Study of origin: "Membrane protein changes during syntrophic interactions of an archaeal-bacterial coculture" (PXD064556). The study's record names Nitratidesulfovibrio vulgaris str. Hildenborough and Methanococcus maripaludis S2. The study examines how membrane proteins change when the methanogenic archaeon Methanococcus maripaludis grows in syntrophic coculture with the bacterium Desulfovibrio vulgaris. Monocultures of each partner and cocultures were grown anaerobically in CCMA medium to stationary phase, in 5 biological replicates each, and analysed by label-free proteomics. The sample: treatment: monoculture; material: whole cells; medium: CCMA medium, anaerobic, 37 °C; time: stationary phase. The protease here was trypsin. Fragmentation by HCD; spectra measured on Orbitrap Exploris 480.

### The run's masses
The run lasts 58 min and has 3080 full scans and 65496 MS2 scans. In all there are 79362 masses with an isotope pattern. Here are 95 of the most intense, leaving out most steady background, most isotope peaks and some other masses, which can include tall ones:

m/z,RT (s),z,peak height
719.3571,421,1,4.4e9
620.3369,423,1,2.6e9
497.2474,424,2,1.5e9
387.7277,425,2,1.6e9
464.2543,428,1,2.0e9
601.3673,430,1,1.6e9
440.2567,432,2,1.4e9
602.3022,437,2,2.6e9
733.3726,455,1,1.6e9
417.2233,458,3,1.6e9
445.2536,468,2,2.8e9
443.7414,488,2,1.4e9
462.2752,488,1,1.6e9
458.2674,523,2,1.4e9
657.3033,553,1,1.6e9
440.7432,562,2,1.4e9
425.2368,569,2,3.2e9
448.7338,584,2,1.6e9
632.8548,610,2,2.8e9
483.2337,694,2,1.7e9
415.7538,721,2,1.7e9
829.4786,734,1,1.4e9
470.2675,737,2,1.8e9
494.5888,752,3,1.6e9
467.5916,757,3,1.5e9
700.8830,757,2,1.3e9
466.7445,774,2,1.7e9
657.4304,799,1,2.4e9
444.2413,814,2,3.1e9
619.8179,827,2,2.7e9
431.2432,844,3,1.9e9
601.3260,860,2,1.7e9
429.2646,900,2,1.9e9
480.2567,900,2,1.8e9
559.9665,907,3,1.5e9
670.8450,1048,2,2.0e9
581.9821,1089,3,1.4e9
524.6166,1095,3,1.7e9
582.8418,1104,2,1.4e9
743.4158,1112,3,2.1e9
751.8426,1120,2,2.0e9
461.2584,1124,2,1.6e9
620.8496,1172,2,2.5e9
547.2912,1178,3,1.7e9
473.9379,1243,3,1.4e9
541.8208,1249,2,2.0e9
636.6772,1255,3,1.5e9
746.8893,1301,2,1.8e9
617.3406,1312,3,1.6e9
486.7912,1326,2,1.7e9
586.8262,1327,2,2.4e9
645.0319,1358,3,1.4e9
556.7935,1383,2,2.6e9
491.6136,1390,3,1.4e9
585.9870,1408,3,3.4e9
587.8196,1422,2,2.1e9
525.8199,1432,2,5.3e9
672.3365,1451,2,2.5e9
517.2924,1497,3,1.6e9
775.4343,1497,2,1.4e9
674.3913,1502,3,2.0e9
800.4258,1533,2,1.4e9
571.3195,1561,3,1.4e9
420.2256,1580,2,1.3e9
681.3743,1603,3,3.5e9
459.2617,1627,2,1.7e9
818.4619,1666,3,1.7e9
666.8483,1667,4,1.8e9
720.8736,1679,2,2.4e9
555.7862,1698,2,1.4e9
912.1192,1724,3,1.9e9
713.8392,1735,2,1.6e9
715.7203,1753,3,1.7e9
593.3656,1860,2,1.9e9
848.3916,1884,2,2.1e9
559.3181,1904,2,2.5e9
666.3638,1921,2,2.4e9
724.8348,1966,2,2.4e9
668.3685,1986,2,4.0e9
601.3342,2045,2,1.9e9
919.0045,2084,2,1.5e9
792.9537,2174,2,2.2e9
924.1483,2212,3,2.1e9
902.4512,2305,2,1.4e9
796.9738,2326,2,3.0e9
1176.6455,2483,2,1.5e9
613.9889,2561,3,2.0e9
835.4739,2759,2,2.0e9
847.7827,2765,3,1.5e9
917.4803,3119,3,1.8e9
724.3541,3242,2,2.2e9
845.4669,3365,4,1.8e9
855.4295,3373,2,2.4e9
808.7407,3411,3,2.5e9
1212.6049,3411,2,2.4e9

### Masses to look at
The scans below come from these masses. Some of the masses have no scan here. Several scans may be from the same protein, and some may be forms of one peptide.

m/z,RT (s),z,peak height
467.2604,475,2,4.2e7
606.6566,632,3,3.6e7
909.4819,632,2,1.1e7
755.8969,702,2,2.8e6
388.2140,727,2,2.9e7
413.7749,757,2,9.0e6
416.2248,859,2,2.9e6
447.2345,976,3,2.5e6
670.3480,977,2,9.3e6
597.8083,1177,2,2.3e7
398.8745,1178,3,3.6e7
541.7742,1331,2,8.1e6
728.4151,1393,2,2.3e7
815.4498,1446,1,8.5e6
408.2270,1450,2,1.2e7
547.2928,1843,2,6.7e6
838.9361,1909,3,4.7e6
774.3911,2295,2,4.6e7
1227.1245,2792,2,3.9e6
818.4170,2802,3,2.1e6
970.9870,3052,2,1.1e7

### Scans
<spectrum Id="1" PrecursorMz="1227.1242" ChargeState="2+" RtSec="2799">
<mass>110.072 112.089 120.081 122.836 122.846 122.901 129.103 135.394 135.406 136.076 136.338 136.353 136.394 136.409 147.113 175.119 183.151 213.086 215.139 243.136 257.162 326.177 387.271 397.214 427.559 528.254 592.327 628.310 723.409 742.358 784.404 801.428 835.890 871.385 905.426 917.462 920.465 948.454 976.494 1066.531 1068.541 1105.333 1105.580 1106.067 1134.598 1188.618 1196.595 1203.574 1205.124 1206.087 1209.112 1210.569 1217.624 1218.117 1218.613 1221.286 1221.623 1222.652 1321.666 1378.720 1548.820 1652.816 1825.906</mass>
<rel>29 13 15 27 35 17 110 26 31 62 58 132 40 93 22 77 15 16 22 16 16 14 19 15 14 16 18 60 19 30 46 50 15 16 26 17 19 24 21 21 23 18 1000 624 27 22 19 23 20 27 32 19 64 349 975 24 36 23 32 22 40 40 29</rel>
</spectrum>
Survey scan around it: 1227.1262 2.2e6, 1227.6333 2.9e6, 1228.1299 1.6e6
Assignments:
1105.580  y(19)++
1218.613  prec-NH3++
1218.117  prec-H2O++
175.119  y(1)
136.076  immonium Y
628.310  b(5)
801.428  y(7)
784.404  y(7)-NH3
1548.820  y(14)
1652.816  b(14)
742.358  b(6)
1825.906  y(16)
1134.598  y(10)
905.426  b(7)
215.139  int(EI-CO)
387.271  y(3)
243.136  int(EI)
528.254  int(PMGEI)
257.162  y(2)-NH3
120.081  immonium F
112.089  immonium R-NH3
Candidate peptides:
#1 QDLRDNYPFGIFSVPMGEIVR (very likely, 90%)
Source protein: Coenzyme F390 synthetase II (MMP0715, Q6LZB4)

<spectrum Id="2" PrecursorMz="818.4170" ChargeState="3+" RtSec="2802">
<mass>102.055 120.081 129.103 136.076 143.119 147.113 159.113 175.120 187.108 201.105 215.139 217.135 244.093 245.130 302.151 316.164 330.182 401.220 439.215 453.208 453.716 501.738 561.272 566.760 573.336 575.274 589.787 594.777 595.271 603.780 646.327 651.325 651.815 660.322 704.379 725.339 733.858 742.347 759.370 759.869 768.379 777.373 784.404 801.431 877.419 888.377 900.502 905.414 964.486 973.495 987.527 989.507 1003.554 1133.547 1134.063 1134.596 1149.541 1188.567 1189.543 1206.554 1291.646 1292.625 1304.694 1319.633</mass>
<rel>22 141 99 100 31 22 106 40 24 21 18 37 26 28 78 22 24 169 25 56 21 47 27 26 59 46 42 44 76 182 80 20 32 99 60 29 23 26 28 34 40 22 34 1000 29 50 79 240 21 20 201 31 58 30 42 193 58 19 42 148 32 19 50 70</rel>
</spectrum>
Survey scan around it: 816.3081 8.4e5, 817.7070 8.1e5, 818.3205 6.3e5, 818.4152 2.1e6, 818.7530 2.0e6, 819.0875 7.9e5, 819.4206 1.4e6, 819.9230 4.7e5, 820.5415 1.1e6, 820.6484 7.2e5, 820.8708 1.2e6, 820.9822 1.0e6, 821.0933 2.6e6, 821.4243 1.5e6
Same neutral mass as scan 1, at another charge and at about the same time. The peaks in common include that scan's b(6), b(7), y(1), y(7) and y(10).
Assignments:
801.431  y(7)
905.414  b(7)
987.527  y(9)
1134.596  y(10)
603.780  b(10)++
401.220  y(7)++
1206.554  b(10)
120.081  immonium F
159.113  int(SV-CO)
136.076  immonium Y
660.322  b(11)++
900.502  y(8)
302.151  int(PFG)
595.271  b(10)-NH3++
1319.633  b(11)
704.379  y(6)
573.336  y(5)
1149.541  b(9)
453.208  b(7)++
1304.694  y(12)
888.377  b(7)-NH3
501.738  b(8)++
575.274  b(9)++
594.777  b(10)-H2O++
1189.543  b(10)-NH3
768.379  b(13)-H2O++
175.120  y(1)
217.135  int(PF-CO)
784.404  y(7)-NH3
1291.646  a(11)
651.815  b(11)-NH3++
877.419  a(7)
725.339  b(12)-NH3++
245.130  int(PF)
566.760  b(9)-NH3++
742.347  b(6)
244.093  b(2)
187.108  int(SV)
733.858  b(12)++
102.055  immonium E
777.373  b(13)++
651.325  b(11)-H2O++
Candidate peptides:
#1 QDLRDNYPFGIFSVPMGEIVR (near certain, 99%)
Source protein: Coenzyme F390 synthetase II (MMP0715, Q6LZB4)

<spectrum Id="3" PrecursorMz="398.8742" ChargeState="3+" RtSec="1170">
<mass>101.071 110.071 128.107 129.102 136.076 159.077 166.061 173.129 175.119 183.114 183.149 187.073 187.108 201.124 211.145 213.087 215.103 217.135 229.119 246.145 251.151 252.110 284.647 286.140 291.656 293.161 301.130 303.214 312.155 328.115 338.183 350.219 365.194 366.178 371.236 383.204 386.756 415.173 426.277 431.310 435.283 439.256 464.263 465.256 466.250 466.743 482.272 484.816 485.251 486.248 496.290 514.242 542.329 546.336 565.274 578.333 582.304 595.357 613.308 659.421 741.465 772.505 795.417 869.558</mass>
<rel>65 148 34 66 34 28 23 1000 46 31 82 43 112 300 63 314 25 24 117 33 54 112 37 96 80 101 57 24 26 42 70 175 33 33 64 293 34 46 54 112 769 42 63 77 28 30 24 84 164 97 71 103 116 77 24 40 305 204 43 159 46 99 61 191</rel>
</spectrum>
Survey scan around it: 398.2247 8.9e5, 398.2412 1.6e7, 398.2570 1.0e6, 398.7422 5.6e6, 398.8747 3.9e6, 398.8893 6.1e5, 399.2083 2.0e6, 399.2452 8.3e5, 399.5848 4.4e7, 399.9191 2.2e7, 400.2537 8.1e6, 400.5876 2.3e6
Assignments:
582.304  y(4)
485.251  y(3)
110.071  immonium H
514.242  b(4)
486.248  a(4)
291.656  y(4)++
338.183  y(2)
795.417  y(6)
175.119  y(1)
613.308  b(5)
136.076  immonium Y
466.743  y(7)++
565.274  y(4)-NH3
Candidate peptides:
#1 VYHNVPFYR (near certain, 99%)
Source protein: Coenzyme F390 synthetase II (MMP0715, Q6LZB4)
Apparently also in the isolation window: IDVPLIDKRK (3+, m/z 399.58): b(2) 229.119, y(2) 303.214, y(3) 431.310, y(4) 546.336, y(5) 659.421, y(6) 772.505, y(7) 869.558

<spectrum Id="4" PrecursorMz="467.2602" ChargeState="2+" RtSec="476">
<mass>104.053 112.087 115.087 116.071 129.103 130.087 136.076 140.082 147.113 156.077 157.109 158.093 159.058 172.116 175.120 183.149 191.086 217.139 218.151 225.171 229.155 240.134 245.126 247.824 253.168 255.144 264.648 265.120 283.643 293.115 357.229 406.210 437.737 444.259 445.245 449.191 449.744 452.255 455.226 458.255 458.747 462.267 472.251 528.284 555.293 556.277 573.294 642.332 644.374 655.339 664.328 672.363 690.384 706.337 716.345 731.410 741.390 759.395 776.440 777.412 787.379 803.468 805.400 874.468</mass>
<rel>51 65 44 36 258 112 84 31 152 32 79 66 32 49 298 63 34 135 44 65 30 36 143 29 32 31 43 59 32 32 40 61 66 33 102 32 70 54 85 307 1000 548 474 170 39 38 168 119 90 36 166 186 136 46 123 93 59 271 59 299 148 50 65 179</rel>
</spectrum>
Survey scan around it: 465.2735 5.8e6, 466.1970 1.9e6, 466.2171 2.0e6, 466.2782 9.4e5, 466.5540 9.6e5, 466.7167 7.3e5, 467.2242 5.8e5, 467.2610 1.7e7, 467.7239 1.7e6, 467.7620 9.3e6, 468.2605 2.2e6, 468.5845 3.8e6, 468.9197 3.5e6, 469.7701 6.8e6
Assignments:
458.747  prec-NH3++
462.267  y(4)
472.251  b(4)
458.255  prec-H2O++
777.412  y(7)
175.120  y(1)
759.395  b(7)
672.363  b(6)
573.294  b(5)
664.328  y(6)
245.126  y(2)-NH3
445.245  y(4)-NH3
731.410  a(7)
644.374  a(6)
455.226  b(4)-NH3
157.109  y(1)-H2O
158.093  y(1)-NH3
112.087  immonium R-NH3
741.390  b(7)-H2O
357.229  b(3)
555.293  b(5)-H2O
556.277  b(5)-NH3
655.339  b(6)-NH3
444.259  y(4)-H2O
253.168  b(2)-NH3
Candidate peptides:
#1 RLSDTVSR (near certain, 99%)
Source protein: Coenzyme F390 synthetase II (MMP0715, Q6LZB4)

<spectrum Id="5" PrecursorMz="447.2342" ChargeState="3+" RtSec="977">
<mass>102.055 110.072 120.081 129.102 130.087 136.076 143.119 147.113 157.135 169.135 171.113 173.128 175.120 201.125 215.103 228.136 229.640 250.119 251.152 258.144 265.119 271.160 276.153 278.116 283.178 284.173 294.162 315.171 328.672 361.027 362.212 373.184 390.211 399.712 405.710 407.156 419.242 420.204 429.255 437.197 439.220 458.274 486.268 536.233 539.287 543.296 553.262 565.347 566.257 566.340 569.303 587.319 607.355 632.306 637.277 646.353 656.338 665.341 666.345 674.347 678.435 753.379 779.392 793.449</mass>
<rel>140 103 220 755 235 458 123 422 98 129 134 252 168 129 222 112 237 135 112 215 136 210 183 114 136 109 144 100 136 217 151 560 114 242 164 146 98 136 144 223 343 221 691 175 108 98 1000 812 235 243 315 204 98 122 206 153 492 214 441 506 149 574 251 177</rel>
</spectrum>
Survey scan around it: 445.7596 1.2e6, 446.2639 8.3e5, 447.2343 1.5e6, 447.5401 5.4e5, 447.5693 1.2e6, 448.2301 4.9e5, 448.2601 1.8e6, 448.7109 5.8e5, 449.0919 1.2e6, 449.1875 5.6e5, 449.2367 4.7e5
Assignments:
553.262  y(4)
129.102  y(1)-H2O
486.268  b(4)
753.379  y(6)
373.184  b(3)
674.347  b(6)
656.338  b(6)-H2O
136.076  immonium Y
666.345  y(5)
147.113  y(1)
439.220  y(3)
569.303  b(5)-H2O
173.128  int(SL-CO)
130.087  y(1)-NH3
458.274  a(4)
258.144  y(2)-H2O
587.319  b(5)
276.153  y(2)
536.233  y(4)-NH3
646.353  a(6)
407.156  int(NYE)
294.162  b(5)++
102.055  immonium E
328.672  b(6)-H2O++
250.119  int(NY-CO)
201.125  int(SL)
278.116  int(NY)
228.136  int(LN)
Candidate peptides:
#1 TRDLTSLNYEK (near certain, 99%)
Source protein: Coenzyme F390 synthetase II (MMP0715, Q6LZB4)

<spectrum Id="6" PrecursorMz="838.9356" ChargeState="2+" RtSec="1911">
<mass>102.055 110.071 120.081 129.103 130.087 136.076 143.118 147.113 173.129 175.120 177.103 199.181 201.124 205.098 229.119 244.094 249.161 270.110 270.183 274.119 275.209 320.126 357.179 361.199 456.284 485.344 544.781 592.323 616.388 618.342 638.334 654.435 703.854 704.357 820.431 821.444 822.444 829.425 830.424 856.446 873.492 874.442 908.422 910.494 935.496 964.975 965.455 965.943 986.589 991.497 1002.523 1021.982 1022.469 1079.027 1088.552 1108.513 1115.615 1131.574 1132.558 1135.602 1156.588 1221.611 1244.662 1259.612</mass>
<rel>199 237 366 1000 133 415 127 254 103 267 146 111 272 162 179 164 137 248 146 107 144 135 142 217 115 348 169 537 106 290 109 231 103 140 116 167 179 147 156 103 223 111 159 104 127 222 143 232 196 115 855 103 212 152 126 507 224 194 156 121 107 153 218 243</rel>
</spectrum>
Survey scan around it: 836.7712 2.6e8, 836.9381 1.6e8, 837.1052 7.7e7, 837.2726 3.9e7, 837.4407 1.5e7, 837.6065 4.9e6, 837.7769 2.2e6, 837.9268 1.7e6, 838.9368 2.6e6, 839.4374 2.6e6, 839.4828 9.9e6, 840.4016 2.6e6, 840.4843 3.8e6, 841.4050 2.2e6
Assignments:
129.103  a(2)
1002.523  y(8)
120.081  immonium F
618.342  y(5)
147.113  y(1)
1259.612  y(11)
102.055  immonium E
1131.574  y(9)
829.425  prec-H2O++
270.183  b(3)
704.357  y(12)++ isotope
130.087  y(1)-NH3
703.854  y(12)++
Candidate peptides:
#1 VGIFGAEPWTPSMRK selected as M+1 (likely, 80%)
#2 other (long shot, 20%)
Source protein: Coenzyme F390 synthetase II (MMP0715, Q6LZB4), if the peptide is right

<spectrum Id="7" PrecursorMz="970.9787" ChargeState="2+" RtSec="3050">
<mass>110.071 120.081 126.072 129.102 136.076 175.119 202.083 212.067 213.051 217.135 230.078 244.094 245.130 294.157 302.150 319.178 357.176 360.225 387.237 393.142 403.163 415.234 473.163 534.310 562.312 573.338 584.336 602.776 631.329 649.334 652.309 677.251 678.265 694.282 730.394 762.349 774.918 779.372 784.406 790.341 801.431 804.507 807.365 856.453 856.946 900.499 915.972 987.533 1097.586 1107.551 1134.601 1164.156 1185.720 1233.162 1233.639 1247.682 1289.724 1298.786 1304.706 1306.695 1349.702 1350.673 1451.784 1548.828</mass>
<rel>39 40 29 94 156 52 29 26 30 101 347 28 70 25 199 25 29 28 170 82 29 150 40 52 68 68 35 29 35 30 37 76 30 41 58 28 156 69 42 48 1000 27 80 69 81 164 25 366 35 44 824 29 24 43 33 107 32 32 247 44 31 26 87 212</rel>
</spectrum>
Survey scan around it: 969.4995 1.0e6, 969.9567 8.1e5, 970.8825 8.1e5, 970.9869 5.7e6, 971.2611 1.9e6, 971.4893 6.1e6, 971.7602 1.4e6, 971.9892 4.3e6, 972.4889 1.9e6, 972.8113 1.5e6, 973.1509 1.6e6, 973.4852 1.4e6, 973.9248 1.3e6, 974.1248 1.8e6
Against scan 2, this peptide measures about 512.29 Da lighter. The peaks in common include that scan's y(1), y(5), y(7), y(8), y(9), y(10) and y(12). Shifted by that mass: scan 2's b(10) to 694.282 (b(6) here), b(11) to 807.365 (b(7) here).
Assignments:
801.431  y(7)
1134.601  y(10)
987.533  y(9)
230.078  b(2)
1304.706  y(12)
1548.828  y(14)
302.150  int(PFG)
900.499  y(8)
774.918  y(14)++
136.076  immonium Y
415.234  int(PFGI)
1247.682  y(11)
217.135  int(PF-CO)
1451.784  y(13)
393.142  b(3)
807.365  b(7)
245.130  int(PF)
779.372  a(7)
856.453  y(15)++
573.338  y(5)
175.119  y(1)
790.341  b(7)-NH3
784.406  y(7)-NH3
694.282  b(6)
473.163  b(4)-NH3
120.081  immonium F
649.334  int(PFGIFS)
213.051  b(2)-NH3
202.083  a(2)
212.067  b(2)-H2O
Candidate peptides:
#1 DNYPFGIFSVPMGEIVR (very likely, 90%)
Source protein: Coenzyme F390 synthetase II (MMP0715, Q6LZB4)

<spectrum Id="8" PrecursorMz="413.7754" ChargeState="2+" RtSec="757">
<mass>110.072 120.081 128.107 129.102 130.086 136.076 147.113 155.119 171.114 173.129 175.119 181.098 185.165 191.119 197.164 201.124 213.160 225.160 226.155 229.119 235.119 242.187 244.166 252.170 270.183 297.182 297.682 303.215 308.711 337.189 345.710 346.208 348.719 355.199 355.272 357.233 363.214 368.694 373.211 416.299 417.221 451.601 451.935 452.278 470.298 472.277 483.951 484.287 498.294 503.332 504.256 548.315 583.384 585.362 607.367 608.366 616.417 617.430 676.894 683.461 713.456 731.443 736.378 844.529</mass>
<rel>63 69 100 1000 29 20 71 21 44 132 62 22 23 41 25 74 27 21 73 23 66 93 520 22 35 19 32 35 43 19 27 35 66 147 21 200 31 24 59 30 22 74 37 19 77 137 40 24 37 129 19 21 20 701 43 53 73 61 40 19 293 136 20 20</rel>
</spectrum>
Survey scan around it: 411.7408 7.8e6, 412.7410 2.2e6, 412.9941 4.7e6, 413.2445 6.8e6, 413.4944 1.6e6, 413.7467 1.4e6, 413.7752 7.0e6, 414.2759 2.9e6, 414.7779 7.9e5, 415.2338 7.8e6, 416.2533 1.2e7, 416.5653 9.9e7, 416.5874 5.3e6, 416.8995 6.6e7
Assignments:
129.102  y(1)-H2O
585.362  y(5)
244.166  y(2)
713.456  y(6)
357.233  y(6)++
355.199  y(3)-H2O
472.277  y(4)
242.187  b(2)
470.298  int(KLVE)
226.155  y(2)-H2O
147.113  y(1)
348.719  y(6)-NH3++
373.211  y(3)
130.086  y(1)-NH3
213.160  int(LV)
185.165  int(LV-CO)
229.119  int(VE)
225.160  b(2)-NH3
355.272  b(3)
583.384  b(5)
Candidate peptides:
#1 IKLVEPK (very likely, 95%)
Source protein: Coenzyme F390 synthetase II (MMP0715, Q6LZB4)
Apparently also in the isolation window: VTPHKNQIDLSLKR (4+, m/z 412.99): y(1) 175.119, b(2) 201.124, y(2) 303.215, y(3) 416.299, y(4) 503.332, y(5) 616.417, y(6) 731.443, y(7) 844.529

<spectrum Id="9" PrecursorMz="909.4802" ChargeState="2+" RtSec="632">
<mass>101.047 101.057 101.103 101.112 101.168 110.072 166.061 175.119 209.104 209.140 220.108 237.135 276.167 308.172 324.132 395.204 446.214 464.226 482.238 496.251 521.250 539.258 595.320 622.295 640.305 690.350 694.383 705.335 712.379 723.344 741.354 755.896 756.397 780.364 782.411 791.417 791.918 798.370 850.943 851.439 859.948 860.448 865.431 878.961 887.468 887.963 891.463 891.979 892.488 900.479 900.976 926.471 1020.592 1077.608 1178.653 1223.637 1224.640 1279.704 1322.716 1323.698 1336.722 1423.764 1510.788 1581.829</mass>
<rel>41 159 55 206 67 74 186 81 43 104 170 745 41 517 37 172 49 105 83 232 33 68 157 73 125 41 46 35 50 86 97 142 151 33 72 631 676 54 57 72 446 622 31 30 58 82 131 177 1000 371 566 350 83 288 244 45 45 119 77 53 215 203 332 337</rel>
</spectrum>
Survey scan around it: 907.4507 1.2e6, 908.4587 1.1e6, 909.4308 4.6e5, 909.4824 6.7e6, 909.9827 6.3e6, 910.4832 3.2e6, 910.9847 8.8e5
Assignments:
892.488  y(8)
237.135  b(2)
791.918  y(16)++ isotope
791.417  y(16)++
860.448  y(17)++ isotope
900.976  prec-H2O++ isotope
308.172  b(3)
859.948  y(17)++
900.479  prec-H2O++
926.471  b(10)
1581.829  y(16)
1510.788  y(15)
1077.608  y(10)
1178.653  y(11)
496.251  y(4)
1336.722  y(13)
1423.764  y(14)
395.204  b(4)
595.320  y(5)
756.397  y(15)++ isotope
755.896  y(15)++
640.305  b(7)
1279.704  y(12)
464.226  b(5)-H2O
209.140  a(2)
741.354  b(8)
723.344  b(8)-H2O
482.238  b(5)
1020.592  y(9)
175.119  y(1)
1322.716  b(14)
110.072  immonium H
622.295  b(7)-H2O
782.411  y(16)-H2O++
851.439  y(17)-NH3++
539.258  b(6)
850.943  y(17)-H2O++
798.370  b(9)
712.379  y(14)++
694.383  y(6)
1223.637  b(13)
1224.640  b(13) isotope
209.104  int(HA)
276.167  y(2)
780.364  b(9)-H2O
521.250  b(6)-H2O
Candidate peptides:
#1 VHASSGTTGKPTVVGYTR (near certain, 99%)
Source protein: Coenzyme F390 synthetase II (MMP0715, Q6LZB4)

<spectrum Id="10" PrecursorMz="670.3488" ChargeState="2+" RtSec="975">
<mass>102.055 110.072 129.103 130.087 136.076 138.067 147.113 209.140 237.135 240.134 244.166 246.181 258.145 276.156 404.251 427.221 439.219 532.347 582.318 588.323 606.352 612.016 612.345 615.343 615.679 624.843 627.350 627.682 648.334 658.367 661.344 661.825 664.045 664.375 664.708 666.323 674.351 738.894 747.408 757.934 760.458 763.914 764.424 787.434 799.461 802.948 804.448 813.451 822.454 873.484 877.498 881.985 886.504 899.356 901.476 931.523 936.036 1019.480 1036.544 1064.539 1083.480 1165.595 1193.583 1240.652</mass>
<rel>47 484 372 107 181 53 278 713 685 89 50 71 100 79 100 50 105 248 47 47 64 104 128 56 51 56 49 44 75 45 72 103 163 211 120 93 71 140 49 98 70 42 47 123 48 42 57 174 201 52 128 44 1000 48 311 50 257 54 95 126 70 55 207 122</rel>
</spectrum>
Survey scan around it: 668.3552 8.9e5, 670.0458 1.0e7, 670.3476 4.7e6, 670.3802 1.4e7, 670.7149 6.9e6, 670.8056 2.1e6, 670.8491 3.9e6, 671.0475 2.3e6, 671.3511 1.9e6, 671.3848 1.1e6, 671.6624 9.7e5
Same neutral mass as scan 5, in a different charge state and at about the same time. Shared peaks include scan 5's b(6), y(1), y(2) and y(3).
Assignments:
129.103  y(1)-H2O
901.476  b(8)
147.113  y(1)
1193.583  b(10)
136.076  immonium Y
1064.539  b(9)
787.434  b(7)
130.087  y(1)-NH3
439.219  y(3)
258.145  y(2)-H2O
1036.544  a(9)
276.156  y(2)
648.334  y(5)-H2O
661.344  prec-H2O++
674.351  b(6)
1165.595  a(10)
873.484  a(8)
102.055  immonium E
Candidate peptides:
#1 TRDLTSLNYEK (near certain, 99%)
Source protein: Coenzyme F390 synthetase II (MMP0715, Q6LZB4)
Apparently also in the isolation window: HVKEGDVLRVDLDKGTVK (3+, m/z 670.05): b(2) 237.135, y(2) 246.181, y(4) 404.251, y(5) 532.347, b(6) 666.323, y(7) 760.458

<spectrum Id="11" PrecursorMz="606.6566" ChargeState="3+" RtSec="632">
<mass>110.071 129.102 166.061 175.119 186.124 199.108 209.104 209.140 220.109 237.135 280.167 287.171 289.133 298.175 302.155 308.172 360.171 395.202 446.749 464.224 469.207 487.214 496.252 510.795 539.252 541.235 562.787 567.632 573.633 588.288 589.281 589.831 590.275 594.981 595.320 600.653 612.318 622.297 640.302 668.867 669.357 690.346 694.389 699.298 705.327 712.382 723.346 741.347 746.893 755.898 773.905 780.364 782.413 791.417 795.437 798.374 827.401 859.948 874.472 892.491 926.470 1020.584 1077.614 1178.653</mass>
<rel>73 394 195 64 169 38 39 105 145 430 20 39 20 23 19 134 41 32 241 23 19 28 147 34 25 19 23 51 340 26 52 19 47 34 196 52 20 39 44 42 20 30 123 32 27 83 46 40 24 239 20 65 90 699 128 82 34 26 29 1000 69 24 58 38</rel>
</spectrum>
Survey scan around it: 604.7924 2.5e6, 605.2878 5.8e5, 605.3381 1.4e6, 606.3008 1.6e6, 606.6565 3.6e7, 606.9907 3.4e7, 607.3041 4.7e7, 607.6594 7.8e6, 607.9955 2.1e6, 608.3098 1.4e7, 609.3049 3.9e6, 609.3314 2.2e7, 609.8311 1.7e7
Same neutral mass as scan 9, in a different charge state and at about the same time. Recurring here: scan 9's y(8), y(9), y(10), y(11), y(14)++, y(15)++, y(16)++ and y(17)++.
Assignments:
892.491  y(8)
791.417  y(16)++
237.135  b(2)
573.633  y(17)+++
446.749  y(8)++
755.898  y(15)++
595.320  y(5)
186.124  int(GK)
496.252  y(4)
308.172  b(3)
795.437  y(7)
694.389  y(6)
209.140  a(2)
782.413  y(16)-H2O++
712.382  y(14)++
798.374  b(9)
110.071  immonium H
926.470  b(10)
780.364  b(9)-H2O
175.119  y(1)
1077.614  y(10)
600.653  prec-H2O+++
723.346  b(8)-H2O
640.302  b(7)
668.867  y(13)++
741.347  b(8)
287.171  int(TGK)
622.297  b(7)-H2O
209.104  int(HA)
199.108  int(PT)
1178.653  y(11)
510.795  y(9)++
395.202  b(4)
874.472  y(8)-H2O
859.948  y(17)++
539.252  b(6)
746.893  y(15)-H2O++
1020.584  y(9)
464.224  b(5)-H2O
562.787  b(12)++
298.175  int(PTV)
612.318  b(13)++
280.167  int(PTV-H2O)
589.831  y(11)++
Candidate peptides:
#1 VHASSGTTGKPTVVGYTR (near certain, 99%)
Source protein: Coenzyme F390 synthetase II (MMP0715, Q6LZB4)

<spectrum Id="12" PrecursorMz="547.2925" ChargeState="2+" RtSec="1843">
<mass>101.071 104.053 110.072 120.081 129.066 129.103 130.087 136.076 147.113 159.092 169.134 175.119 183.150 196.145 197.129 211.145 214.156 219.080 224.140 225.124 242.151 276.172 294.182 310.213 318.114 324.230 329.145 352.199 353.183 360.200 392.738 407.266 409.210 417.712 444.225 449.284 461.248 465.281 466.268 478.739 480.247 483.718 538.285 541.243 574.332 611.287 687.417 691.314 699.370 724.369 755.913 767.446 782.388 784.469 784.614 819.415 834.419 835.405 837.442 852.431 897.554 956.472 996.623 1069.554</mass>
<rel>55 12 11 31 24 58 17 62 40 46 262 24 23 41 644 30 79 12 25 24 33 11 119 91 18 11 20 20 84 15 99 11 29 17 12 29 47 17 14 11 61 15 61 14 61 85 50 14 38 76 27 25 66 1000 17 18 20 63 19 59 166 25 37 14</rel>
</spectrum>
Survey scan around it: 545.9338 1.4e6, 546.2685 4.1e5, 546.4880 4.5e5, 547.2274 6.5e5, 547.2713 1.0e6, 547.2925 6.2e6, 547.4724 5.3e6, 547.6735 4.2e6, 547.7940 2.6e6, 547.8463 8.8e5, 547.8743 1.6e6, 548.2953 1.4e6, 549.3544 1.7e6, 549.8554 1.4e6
Assignments:
294.182  y(2)
611.287  y(5)
353.183  b(3)-NH3
214.156  a(2)
724.369  y(6)
782.388  b(7)-H2O
835.405  y(7)-NH3
538.285  prec-H2O++
480.247  y(4)
852.431  y(7)
129.103  y(1)-H2O
101.071  a(1)
147.113  y(1)
242.151  b(2)
120.081  immonium F
409.210  y(3)
224.140  b(2)-H2O
225.124  b(2)-NH3
834.419  y(7)-H2O
352.199  b(3)-H2O
318.114  int(MAD)
130.087  y(1)-NH3
417.712  y(7)-H2O++
465.281  b(4)-H2O
466.268  b(4)-NH3
104.053  immonium M
276.172  y(2)-H2O
Candidate peptides:
#1 QIQLMADFK (toss-up, 50%)
#2 QLQLMADFK (toss-up, 50%)
Source protein: Coenzyme F390 synthetase II (MMP0715, Q6LZB4)

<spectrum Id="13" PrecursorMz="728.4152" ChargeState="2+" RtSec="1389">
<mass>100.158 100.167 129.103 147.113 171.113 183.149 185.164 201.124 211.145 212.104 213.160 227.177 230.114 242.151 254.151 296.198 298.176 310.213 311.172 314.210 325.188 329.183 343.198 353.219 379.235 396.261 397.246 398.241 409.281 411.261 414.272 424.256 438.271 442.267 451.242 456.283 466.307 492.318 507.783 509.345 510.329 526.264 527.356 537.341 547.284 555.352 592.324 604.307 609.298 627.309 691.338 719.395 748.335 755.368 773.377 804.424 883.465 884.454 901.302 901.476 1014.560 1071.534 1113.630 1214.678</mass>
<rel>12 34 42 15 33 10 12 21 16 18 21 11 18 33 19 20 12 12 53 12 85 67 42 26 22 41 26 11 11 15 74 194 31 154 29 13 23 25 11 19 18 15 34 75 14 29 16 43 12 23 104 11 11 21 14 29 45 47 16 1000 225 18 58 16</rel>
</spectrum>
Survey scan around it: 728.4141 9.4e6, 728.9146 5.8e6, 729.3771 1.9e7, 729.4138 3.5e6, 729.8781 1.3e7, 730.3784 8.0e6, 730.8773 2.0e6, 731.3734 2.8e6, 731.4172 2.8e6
Assignments:
901.476  y(9)
1014.560  y(10)
424.256  b(5)-H2O
442.267  b(5)
691.338  y(7)
325.188  b(4)-H2O
537.341  b(6)-H2O
414.272  a(5)
329.183  int(GATV)
1113.630  y(11)
884.454  y(9)-NH3
883.465  y(9)-H2O
604.307  y(6)
129.103  y(1)-H2O
343.198  b(4)
527.356  a(6)
242.151  b(3)
171.113  b(2)
555.352  b(6)
804.424  y(8)
451.242  y(9)++
213.160  int(VI)
201.124  int(TV)
296.198  int(TVI-H2O)
212.104  int(TQ-H2O)
230.114  int(TQ)
1214.678  y(12)
211.145  int(IP)
526.264  int(PISGGN)
147.113  y(1)
411.261  int(TVIP)
547.284  y(5)
314.210  int(TVI)
310.213  int(VIP)
185.164  int(VI-CO)
298.176  int(PIS)
507.783  y(10)++
183.149  int(IP-CO)
Candidate peptides:
#1 LGATVIPISGGNTQK (near certain, 99%)
Source protein: Coenzyme F390 synthetase II (MMP0715, Q6LZB4)

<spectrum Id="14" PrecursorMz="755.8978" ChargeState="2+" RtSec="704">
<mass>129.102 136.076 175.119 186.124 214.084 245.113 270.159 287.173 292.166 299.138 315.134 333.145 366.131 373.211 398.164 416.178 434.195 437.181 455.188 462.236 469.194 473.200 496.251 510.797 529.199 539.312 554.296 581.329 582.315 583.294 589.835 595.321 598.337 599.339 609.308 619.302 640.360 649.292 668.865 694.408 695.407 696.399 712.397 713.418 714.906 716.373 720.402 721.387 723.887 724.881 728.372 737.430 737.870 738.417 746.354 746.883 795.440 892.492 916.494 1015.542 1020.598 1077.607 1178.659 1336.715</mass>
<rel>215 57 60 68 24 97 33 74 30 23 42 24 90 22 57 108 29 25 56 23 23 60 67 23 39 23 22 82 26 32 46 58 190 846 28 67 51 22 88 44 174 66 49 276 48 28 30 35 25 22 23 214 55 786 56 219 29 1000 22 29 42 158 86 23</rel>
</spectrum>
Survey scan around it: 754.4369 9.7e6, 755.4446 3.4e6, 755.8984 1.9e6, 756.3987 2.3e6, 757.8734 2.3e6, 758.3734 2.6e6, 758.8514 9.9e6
Against scan 9, this peptide measures about 307.16 Da lighter. The peaks in common include scan 9's y(1), y(4), y(5), y(8), y(9), y(10), y(11) and y(13). Shifted by that mass: that scan's b(7) to 333.145 (b(4) here), b(8) to 434.195 (b(5) here), b(10) to 619.302 (b(7) here), b(14) to 1015.542 (b(11) here).
Assignments:
892.492  y(8)
746.883  prec-H2O++
1077.607  y(10)
416.178  b(5)-H2O
668.865  y(13)++
1178.659  y(11)
287.173  int(TGK)
619.302  b(7)
496.251  y(4)
473.200  b(6)-H2O
175.119  y(1)
595.321  y(5)
136.076  immonium Y
640.360  y(12)++
589.835  y(11)++
1020.598  y(9)
315.134  b(4)-H2O
434.195  b(5)
1015.542  b(11)
795.440  y(7)
609.308  b(13)-H2O++
214.084  b(3)-H2O
333.145  b(4)
539.312  y(10)++
510.797  y(9)++
1336.715  y(13)
Candidate peptides:
#1 SSGTTGKPTVVGYTR (near certain, 99%)
Source protein: Coenzyme F390 synthetase II (MMP0715, Q6LZB4)

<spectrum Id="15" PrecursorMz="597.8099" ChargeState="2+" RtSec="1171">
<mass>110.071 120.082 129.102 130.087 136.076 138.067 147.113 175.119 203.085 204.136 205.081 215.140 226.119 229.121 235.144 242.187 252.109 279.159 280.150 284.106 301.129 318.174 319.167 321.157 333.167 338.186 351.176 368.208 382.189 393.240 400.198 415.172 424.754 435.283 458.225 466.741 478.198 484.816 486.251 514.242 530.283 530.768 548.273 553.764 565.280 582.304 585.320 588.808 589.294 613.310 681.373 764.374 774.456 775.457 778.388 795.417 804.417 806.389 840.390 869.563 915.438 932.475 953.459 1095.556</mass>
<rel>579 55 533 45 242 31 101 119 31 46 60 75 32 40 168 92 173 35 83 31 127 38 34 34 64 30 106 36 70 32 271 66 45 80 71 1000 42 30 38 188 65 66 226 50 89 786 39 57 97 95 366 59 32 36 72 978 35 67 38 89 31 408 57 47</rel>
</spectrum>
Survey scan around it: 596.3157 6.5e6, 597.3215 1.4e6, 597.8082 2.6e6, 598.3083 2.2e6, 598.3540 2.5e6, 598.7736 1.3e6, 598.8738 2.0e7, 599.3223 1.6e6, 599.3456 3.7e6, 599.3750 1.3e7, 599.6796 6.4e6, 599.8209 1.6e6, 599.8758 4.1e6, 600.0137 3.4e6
Same neutral mass as scan 3, in a different charge state and at about the same time. Recurring here: scan 3's b(4), b(5), y(1), y(2), y(4), y(6) and y(7)++.
Assignments:
466.741  y(7)++
795.417  y(6)
582.304  y(4)
110.071  immonium H
932.475  y(7)
681.373  y(5)
400.198  b(3)
136.076  immonium Y
548.273  y(8)++
514.242  b(4)
252.109  int(HN)
235.144  a(2)
301.129  int(YH)
175.119  y(1)
351.176  int(HNV)
589.294  prec-NH3++
613.310  b(5)
565.280  y(4)-NH3
778.388  y(6)-NH3
458.225  y(7)-NH3++
382.189  b(3)-H2O
415.172  int(YHN)
120.082  immonium F
321.157  y(2)-NH3
338.186  y(2)
Candidate peptides:
#1 VYHNVPFYR (near certain, 99%)
Source protein: Coenzyme F390 synthetase II (MMP0715, Q6LZB4)

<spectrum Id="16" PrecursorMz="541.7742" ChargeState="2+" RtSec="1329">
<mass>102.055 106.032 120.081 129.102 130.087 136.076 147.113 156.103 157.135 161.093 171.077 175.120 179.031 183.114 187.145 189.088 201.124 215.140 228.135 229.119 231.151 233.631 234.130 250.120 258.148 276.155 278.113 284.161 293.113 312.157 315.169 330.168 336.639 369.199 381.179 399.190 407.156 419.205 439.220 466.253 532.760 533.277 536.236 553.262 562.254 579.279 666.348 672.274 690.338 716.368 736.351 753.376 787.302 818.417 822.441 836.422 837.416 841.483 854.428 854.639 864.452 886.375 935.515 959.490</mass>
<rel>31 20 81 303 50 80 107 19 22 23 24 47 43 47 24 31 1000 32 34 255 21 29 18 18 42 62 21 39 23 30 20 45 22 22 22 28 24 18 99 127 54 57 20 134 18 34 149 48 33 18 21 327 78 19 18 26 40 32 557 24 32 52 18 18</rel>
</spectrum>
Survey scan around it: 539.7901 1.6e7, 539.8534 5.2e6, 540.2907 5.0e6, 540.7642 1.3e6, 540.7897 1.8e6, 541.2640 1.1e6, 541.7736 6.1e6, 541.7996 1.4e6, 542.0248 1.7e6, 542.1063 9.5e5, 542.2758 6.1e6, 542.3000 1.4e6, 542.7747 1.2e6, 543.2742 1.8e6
Compared with scan 5, this peptide measures about 257.15 Da lighter. Recurring here: that scan's y(1), y(2), y(3), y(4), y(5) and y(6). Moved by the same mass: scan 5's b(4) to 229.119 (b(2) here), b(5) to 330.168 (b(3) here).
Assignments:
201.124  a(2)
854.428  y(7)
753.376  y(6)
129.102  y(1)-H2O
229.119  b(2)
666.348  y(5)
553.262  y(4)
147.113  y(1)
439.220  y(3)
136.076  immonium Y
276.155  y(2)
130.087  y(1)-NH3
330.168  b(3)
258.148  y(2)-H2O
228.135  int(LN)
215.140  int(LT)
189.088  int(TS)
102.055  immonium E
312.157  b(3)-H2O
399.190  b(4)-H2O
836.422  y(7)-H2O
187.145  int(LT-CO)
407.156  int(NYE)
171.077  int(TS-H2O)
161.093  int(TS-CO)
293.113  int(YE)
736.351  y(6)-NH3
278.113  int(NY)
315.169  int(SLN)
536.236  y(4)-NH3
250.120  int(NY-CO)
419.205  y(7)-NH3++
Candidate peptides:
#1 DLTSLNYEK (near certain, 99%)
Source protein: Coenzyme F390 synthetase II (MMP0715, Q6LZB4)

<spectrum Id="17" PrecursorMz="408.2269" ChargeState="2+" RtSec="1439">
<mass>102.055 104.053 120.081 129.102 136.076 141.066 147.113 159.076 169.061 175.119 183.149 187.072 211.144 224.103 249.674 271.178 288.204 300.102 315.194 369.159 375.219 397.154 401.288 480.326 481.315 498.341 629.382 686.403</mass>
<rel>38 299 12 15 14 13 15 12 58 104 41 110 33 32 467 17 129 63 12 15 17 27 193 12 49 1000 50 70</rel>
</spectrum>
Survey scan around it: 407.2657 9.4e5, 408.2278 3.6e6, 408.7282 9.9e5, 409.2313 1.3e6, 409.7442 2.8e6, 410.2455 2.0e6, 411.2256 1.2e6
Assignments:
498.341  y(4)
249.674  y(4)++
104.053  immonium M
401.288  y(3)
288.204  y(2)
187.072  b(2)
175.119  y(1)
686.403  y(6)
300.102  b(3)-H2O
169.061  b(2)-H2O
629.382  y(5)
481.315  y(4)-NH3
183.149  int(PL-CO)
102.055  a(1)
211.144  int(PL)
397.154  b(4)-H2O
271.178  y(2)-NH3
315.194  y(5)++
159.076  a(2)
Candidate peptides:
#1 EGMPLLR (near certain, 99%)
Source protein: Coenzyme F390 synthetase II (MMP0715, Q6LZB4)

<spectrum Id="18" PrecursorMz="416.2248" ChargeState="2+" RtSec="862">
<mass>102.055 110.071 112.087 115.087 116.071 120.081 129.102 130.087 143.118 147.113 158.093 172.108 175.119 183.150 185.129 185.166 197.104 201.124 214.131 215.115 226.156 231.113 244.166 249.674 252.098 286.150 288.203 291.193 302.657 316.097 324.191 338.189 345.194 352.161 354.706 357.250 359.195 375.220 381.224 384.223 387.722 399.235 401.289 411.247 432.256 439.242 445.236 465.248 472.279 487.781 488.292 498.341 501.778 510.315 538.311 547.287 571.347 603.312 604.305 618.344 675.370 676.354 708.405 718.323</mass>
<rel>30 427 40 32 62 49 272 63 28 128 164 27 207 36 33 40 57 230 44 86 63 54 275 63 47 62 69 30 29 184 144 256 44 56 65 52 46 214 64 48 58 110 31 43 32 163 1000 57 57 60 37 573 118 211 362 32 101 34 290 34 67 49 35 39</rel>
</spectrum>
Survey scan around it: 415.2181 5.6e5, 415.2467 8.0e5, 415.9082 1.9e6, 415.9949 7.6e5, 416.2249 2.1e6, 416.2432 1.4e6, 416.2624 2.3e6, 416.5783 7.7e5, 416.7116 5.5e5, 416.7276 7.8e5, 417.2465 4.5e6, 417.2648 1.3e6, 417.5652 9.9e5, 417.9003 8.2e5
Against scan 17, the neutral mass is about 16.00 Da heavier. Shared peaks include that scan's y(1), y(2), y(3), y(4) and y(4)++.
Assignments:
498.341  y(4)
175.119  y(1)
316.097  b(3)-H2O
158.093  y(1)-NH3
288.203  y(2)
249.674  y(4)++
384.223  prec-CH4SO++
112.087  immonium R-NH3
401.289  y(3)
102.055  a(1)
Candidate peptides:
#1 EGM(+15.99)PLLR (near certain, 98%)
Source protein: Coenzyme F390 synthetase II (MMP0715, Q6LZB4)

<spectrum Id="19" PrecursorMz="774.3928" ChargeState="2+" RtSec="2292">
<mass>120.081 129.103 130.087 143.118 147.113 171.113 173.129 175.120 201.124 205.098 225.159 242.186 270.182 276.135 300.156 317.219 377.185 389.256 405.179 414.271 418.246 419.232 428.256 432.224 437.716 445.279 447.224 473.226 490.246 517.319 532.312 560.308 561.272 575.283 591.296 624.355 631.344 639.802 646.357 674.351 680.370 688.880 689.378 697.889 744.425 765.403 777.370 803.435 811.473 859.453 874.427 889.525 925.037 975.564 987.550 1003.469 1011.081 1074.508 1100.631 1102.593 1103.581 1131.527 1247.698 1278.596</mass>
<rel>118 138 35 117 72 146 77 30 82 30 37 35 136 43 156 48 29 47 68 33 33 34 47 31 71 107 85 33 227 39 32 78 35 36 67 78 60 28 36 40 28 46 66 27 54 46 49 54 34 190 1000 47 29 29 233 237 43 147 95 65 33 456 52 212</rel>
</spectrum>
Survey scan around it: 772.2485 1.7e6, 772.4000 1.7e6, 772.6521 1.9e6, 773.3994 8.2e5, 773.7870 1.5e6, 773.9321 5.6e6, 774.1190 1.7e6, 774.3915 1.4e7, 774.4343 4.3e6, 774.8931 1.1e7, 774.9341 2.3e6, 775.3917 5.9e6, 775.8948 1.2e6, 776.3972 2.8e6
Assignments:
874.427  y(7)
1131.527  y(10)
1003.469  y(8)
490.246  y(4)
1278.596  y(11)
1074.508  y(9)
171.113  int(GI)
129.103  a(2)
270.182  b(3)
120.081  immonium F
143.118  int(GI-CO)
437.716  y(7)++
405.179  int(FGAE)
591.296  y(5)
777.370  y(6)
276.135  int(FGA)
674.351  b(7)
646.357  a(7)
242.186  a(3)
175.120  y(1)
205.098  int(FG)
639.802  y(11)++
Candidate peptides:
#1 VGIFGAEPWTPSMR (near certain, 99%)
Source protein: Coenzyme F390 synthetase II (MMP0715, Q6LZB4)

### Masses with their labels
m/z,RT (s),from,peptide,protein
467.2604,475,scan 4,RLSDTVSR,Coenzyme F390 synthetase II (Q6LZB4)
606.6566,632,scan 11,VHASSGTTGKPTVVGYTR,Coenzyme F390 synthetase II (Q6LZB4)
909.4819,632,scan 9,VHASSGTTGKPTVVGYTR,Coenzyme F390 synthetase II (Q6LZB4)
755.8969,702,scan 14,SSGTTGKPTVVGYTR,Coenzyme F390 synthetase II (Q6LZB4)
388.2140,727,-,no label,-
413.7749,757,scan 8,IKLVEPK,Coenzyme F390 synthetase II (Q6LZB4)
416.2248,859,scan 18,EGM(+15.99)PLLR,Coenzyme F390 synthetase II (Q6LZB4)
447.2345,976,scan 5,TRDLTSLNYEK,Coenzyme F390 synthetase II (Q6LZB4)
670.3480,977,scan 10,TRDLTSLNYEK,Coenzyme F390 synthetase II (Q6LZB4)
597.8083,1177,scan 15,VYHNVPFYR,Coenzyme F390 synthetase II (Q6LZB4)
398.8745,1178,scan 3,VYHNVPFYR,Coenzyme F390 synthetase II (Q6LZB4)
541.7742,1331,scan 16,DLTSLNYEK,Coenzyme F390 synthetase II (Q6LZB4)
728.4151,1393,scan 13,LGATVIPISGGNTQK,Coenzyme F390 synthetase II (Q6LZB4)
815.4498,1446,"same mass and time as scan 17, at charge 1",EGMPLLR,Coenzyme F390 synthetase II (Q6LZB4)
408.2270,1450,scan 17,EGMPLLR,Coenzyme F390 synthetase II (Q6LZB4)
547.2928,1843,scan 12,QIQLMADFK (I or L uncertain),Coenzyme F390 synthetase II (Q6LZB4)
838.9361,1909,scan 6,VGIFGAEPWTPSMRK selected as M+1 (uncertain),"Coenzyme F390 synthetase II (Q6LZB4), if the peptide is right"
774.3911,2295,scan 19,VGIFGAEPWTPSMR,Coenzyme F390 synthetase II (Q6LZB4)
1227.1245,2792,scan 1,QDLRDNYPFGIFSVPMGEIVR,Coenzyme F390 synthetase II (Q6LZB4)
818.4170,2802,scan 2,QDLRDNYPFGIFSVPMGEIVR,Coenzyme F390 synthetase II (Q6LZB4)
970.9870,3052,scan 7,DNYPFGIFSVPMGEIVR,Coenzyme F390 synthetase II (Q6LZB4)

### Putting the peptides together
- Scans 1, 2, 3, 4, 5, 7, 8, 9, 10, 11, 12, 13, 14, 15, 16, 17, 18 and 19: 13 peptides of Coenzyme F390 synthetase II (MMP0715, Q6LZB4). These scans cover residues 22-38, 66-104, 151-174, 206-219, 290-296, 299-309 and 408-414 of its 432 residues. Scan 6 may belong here too.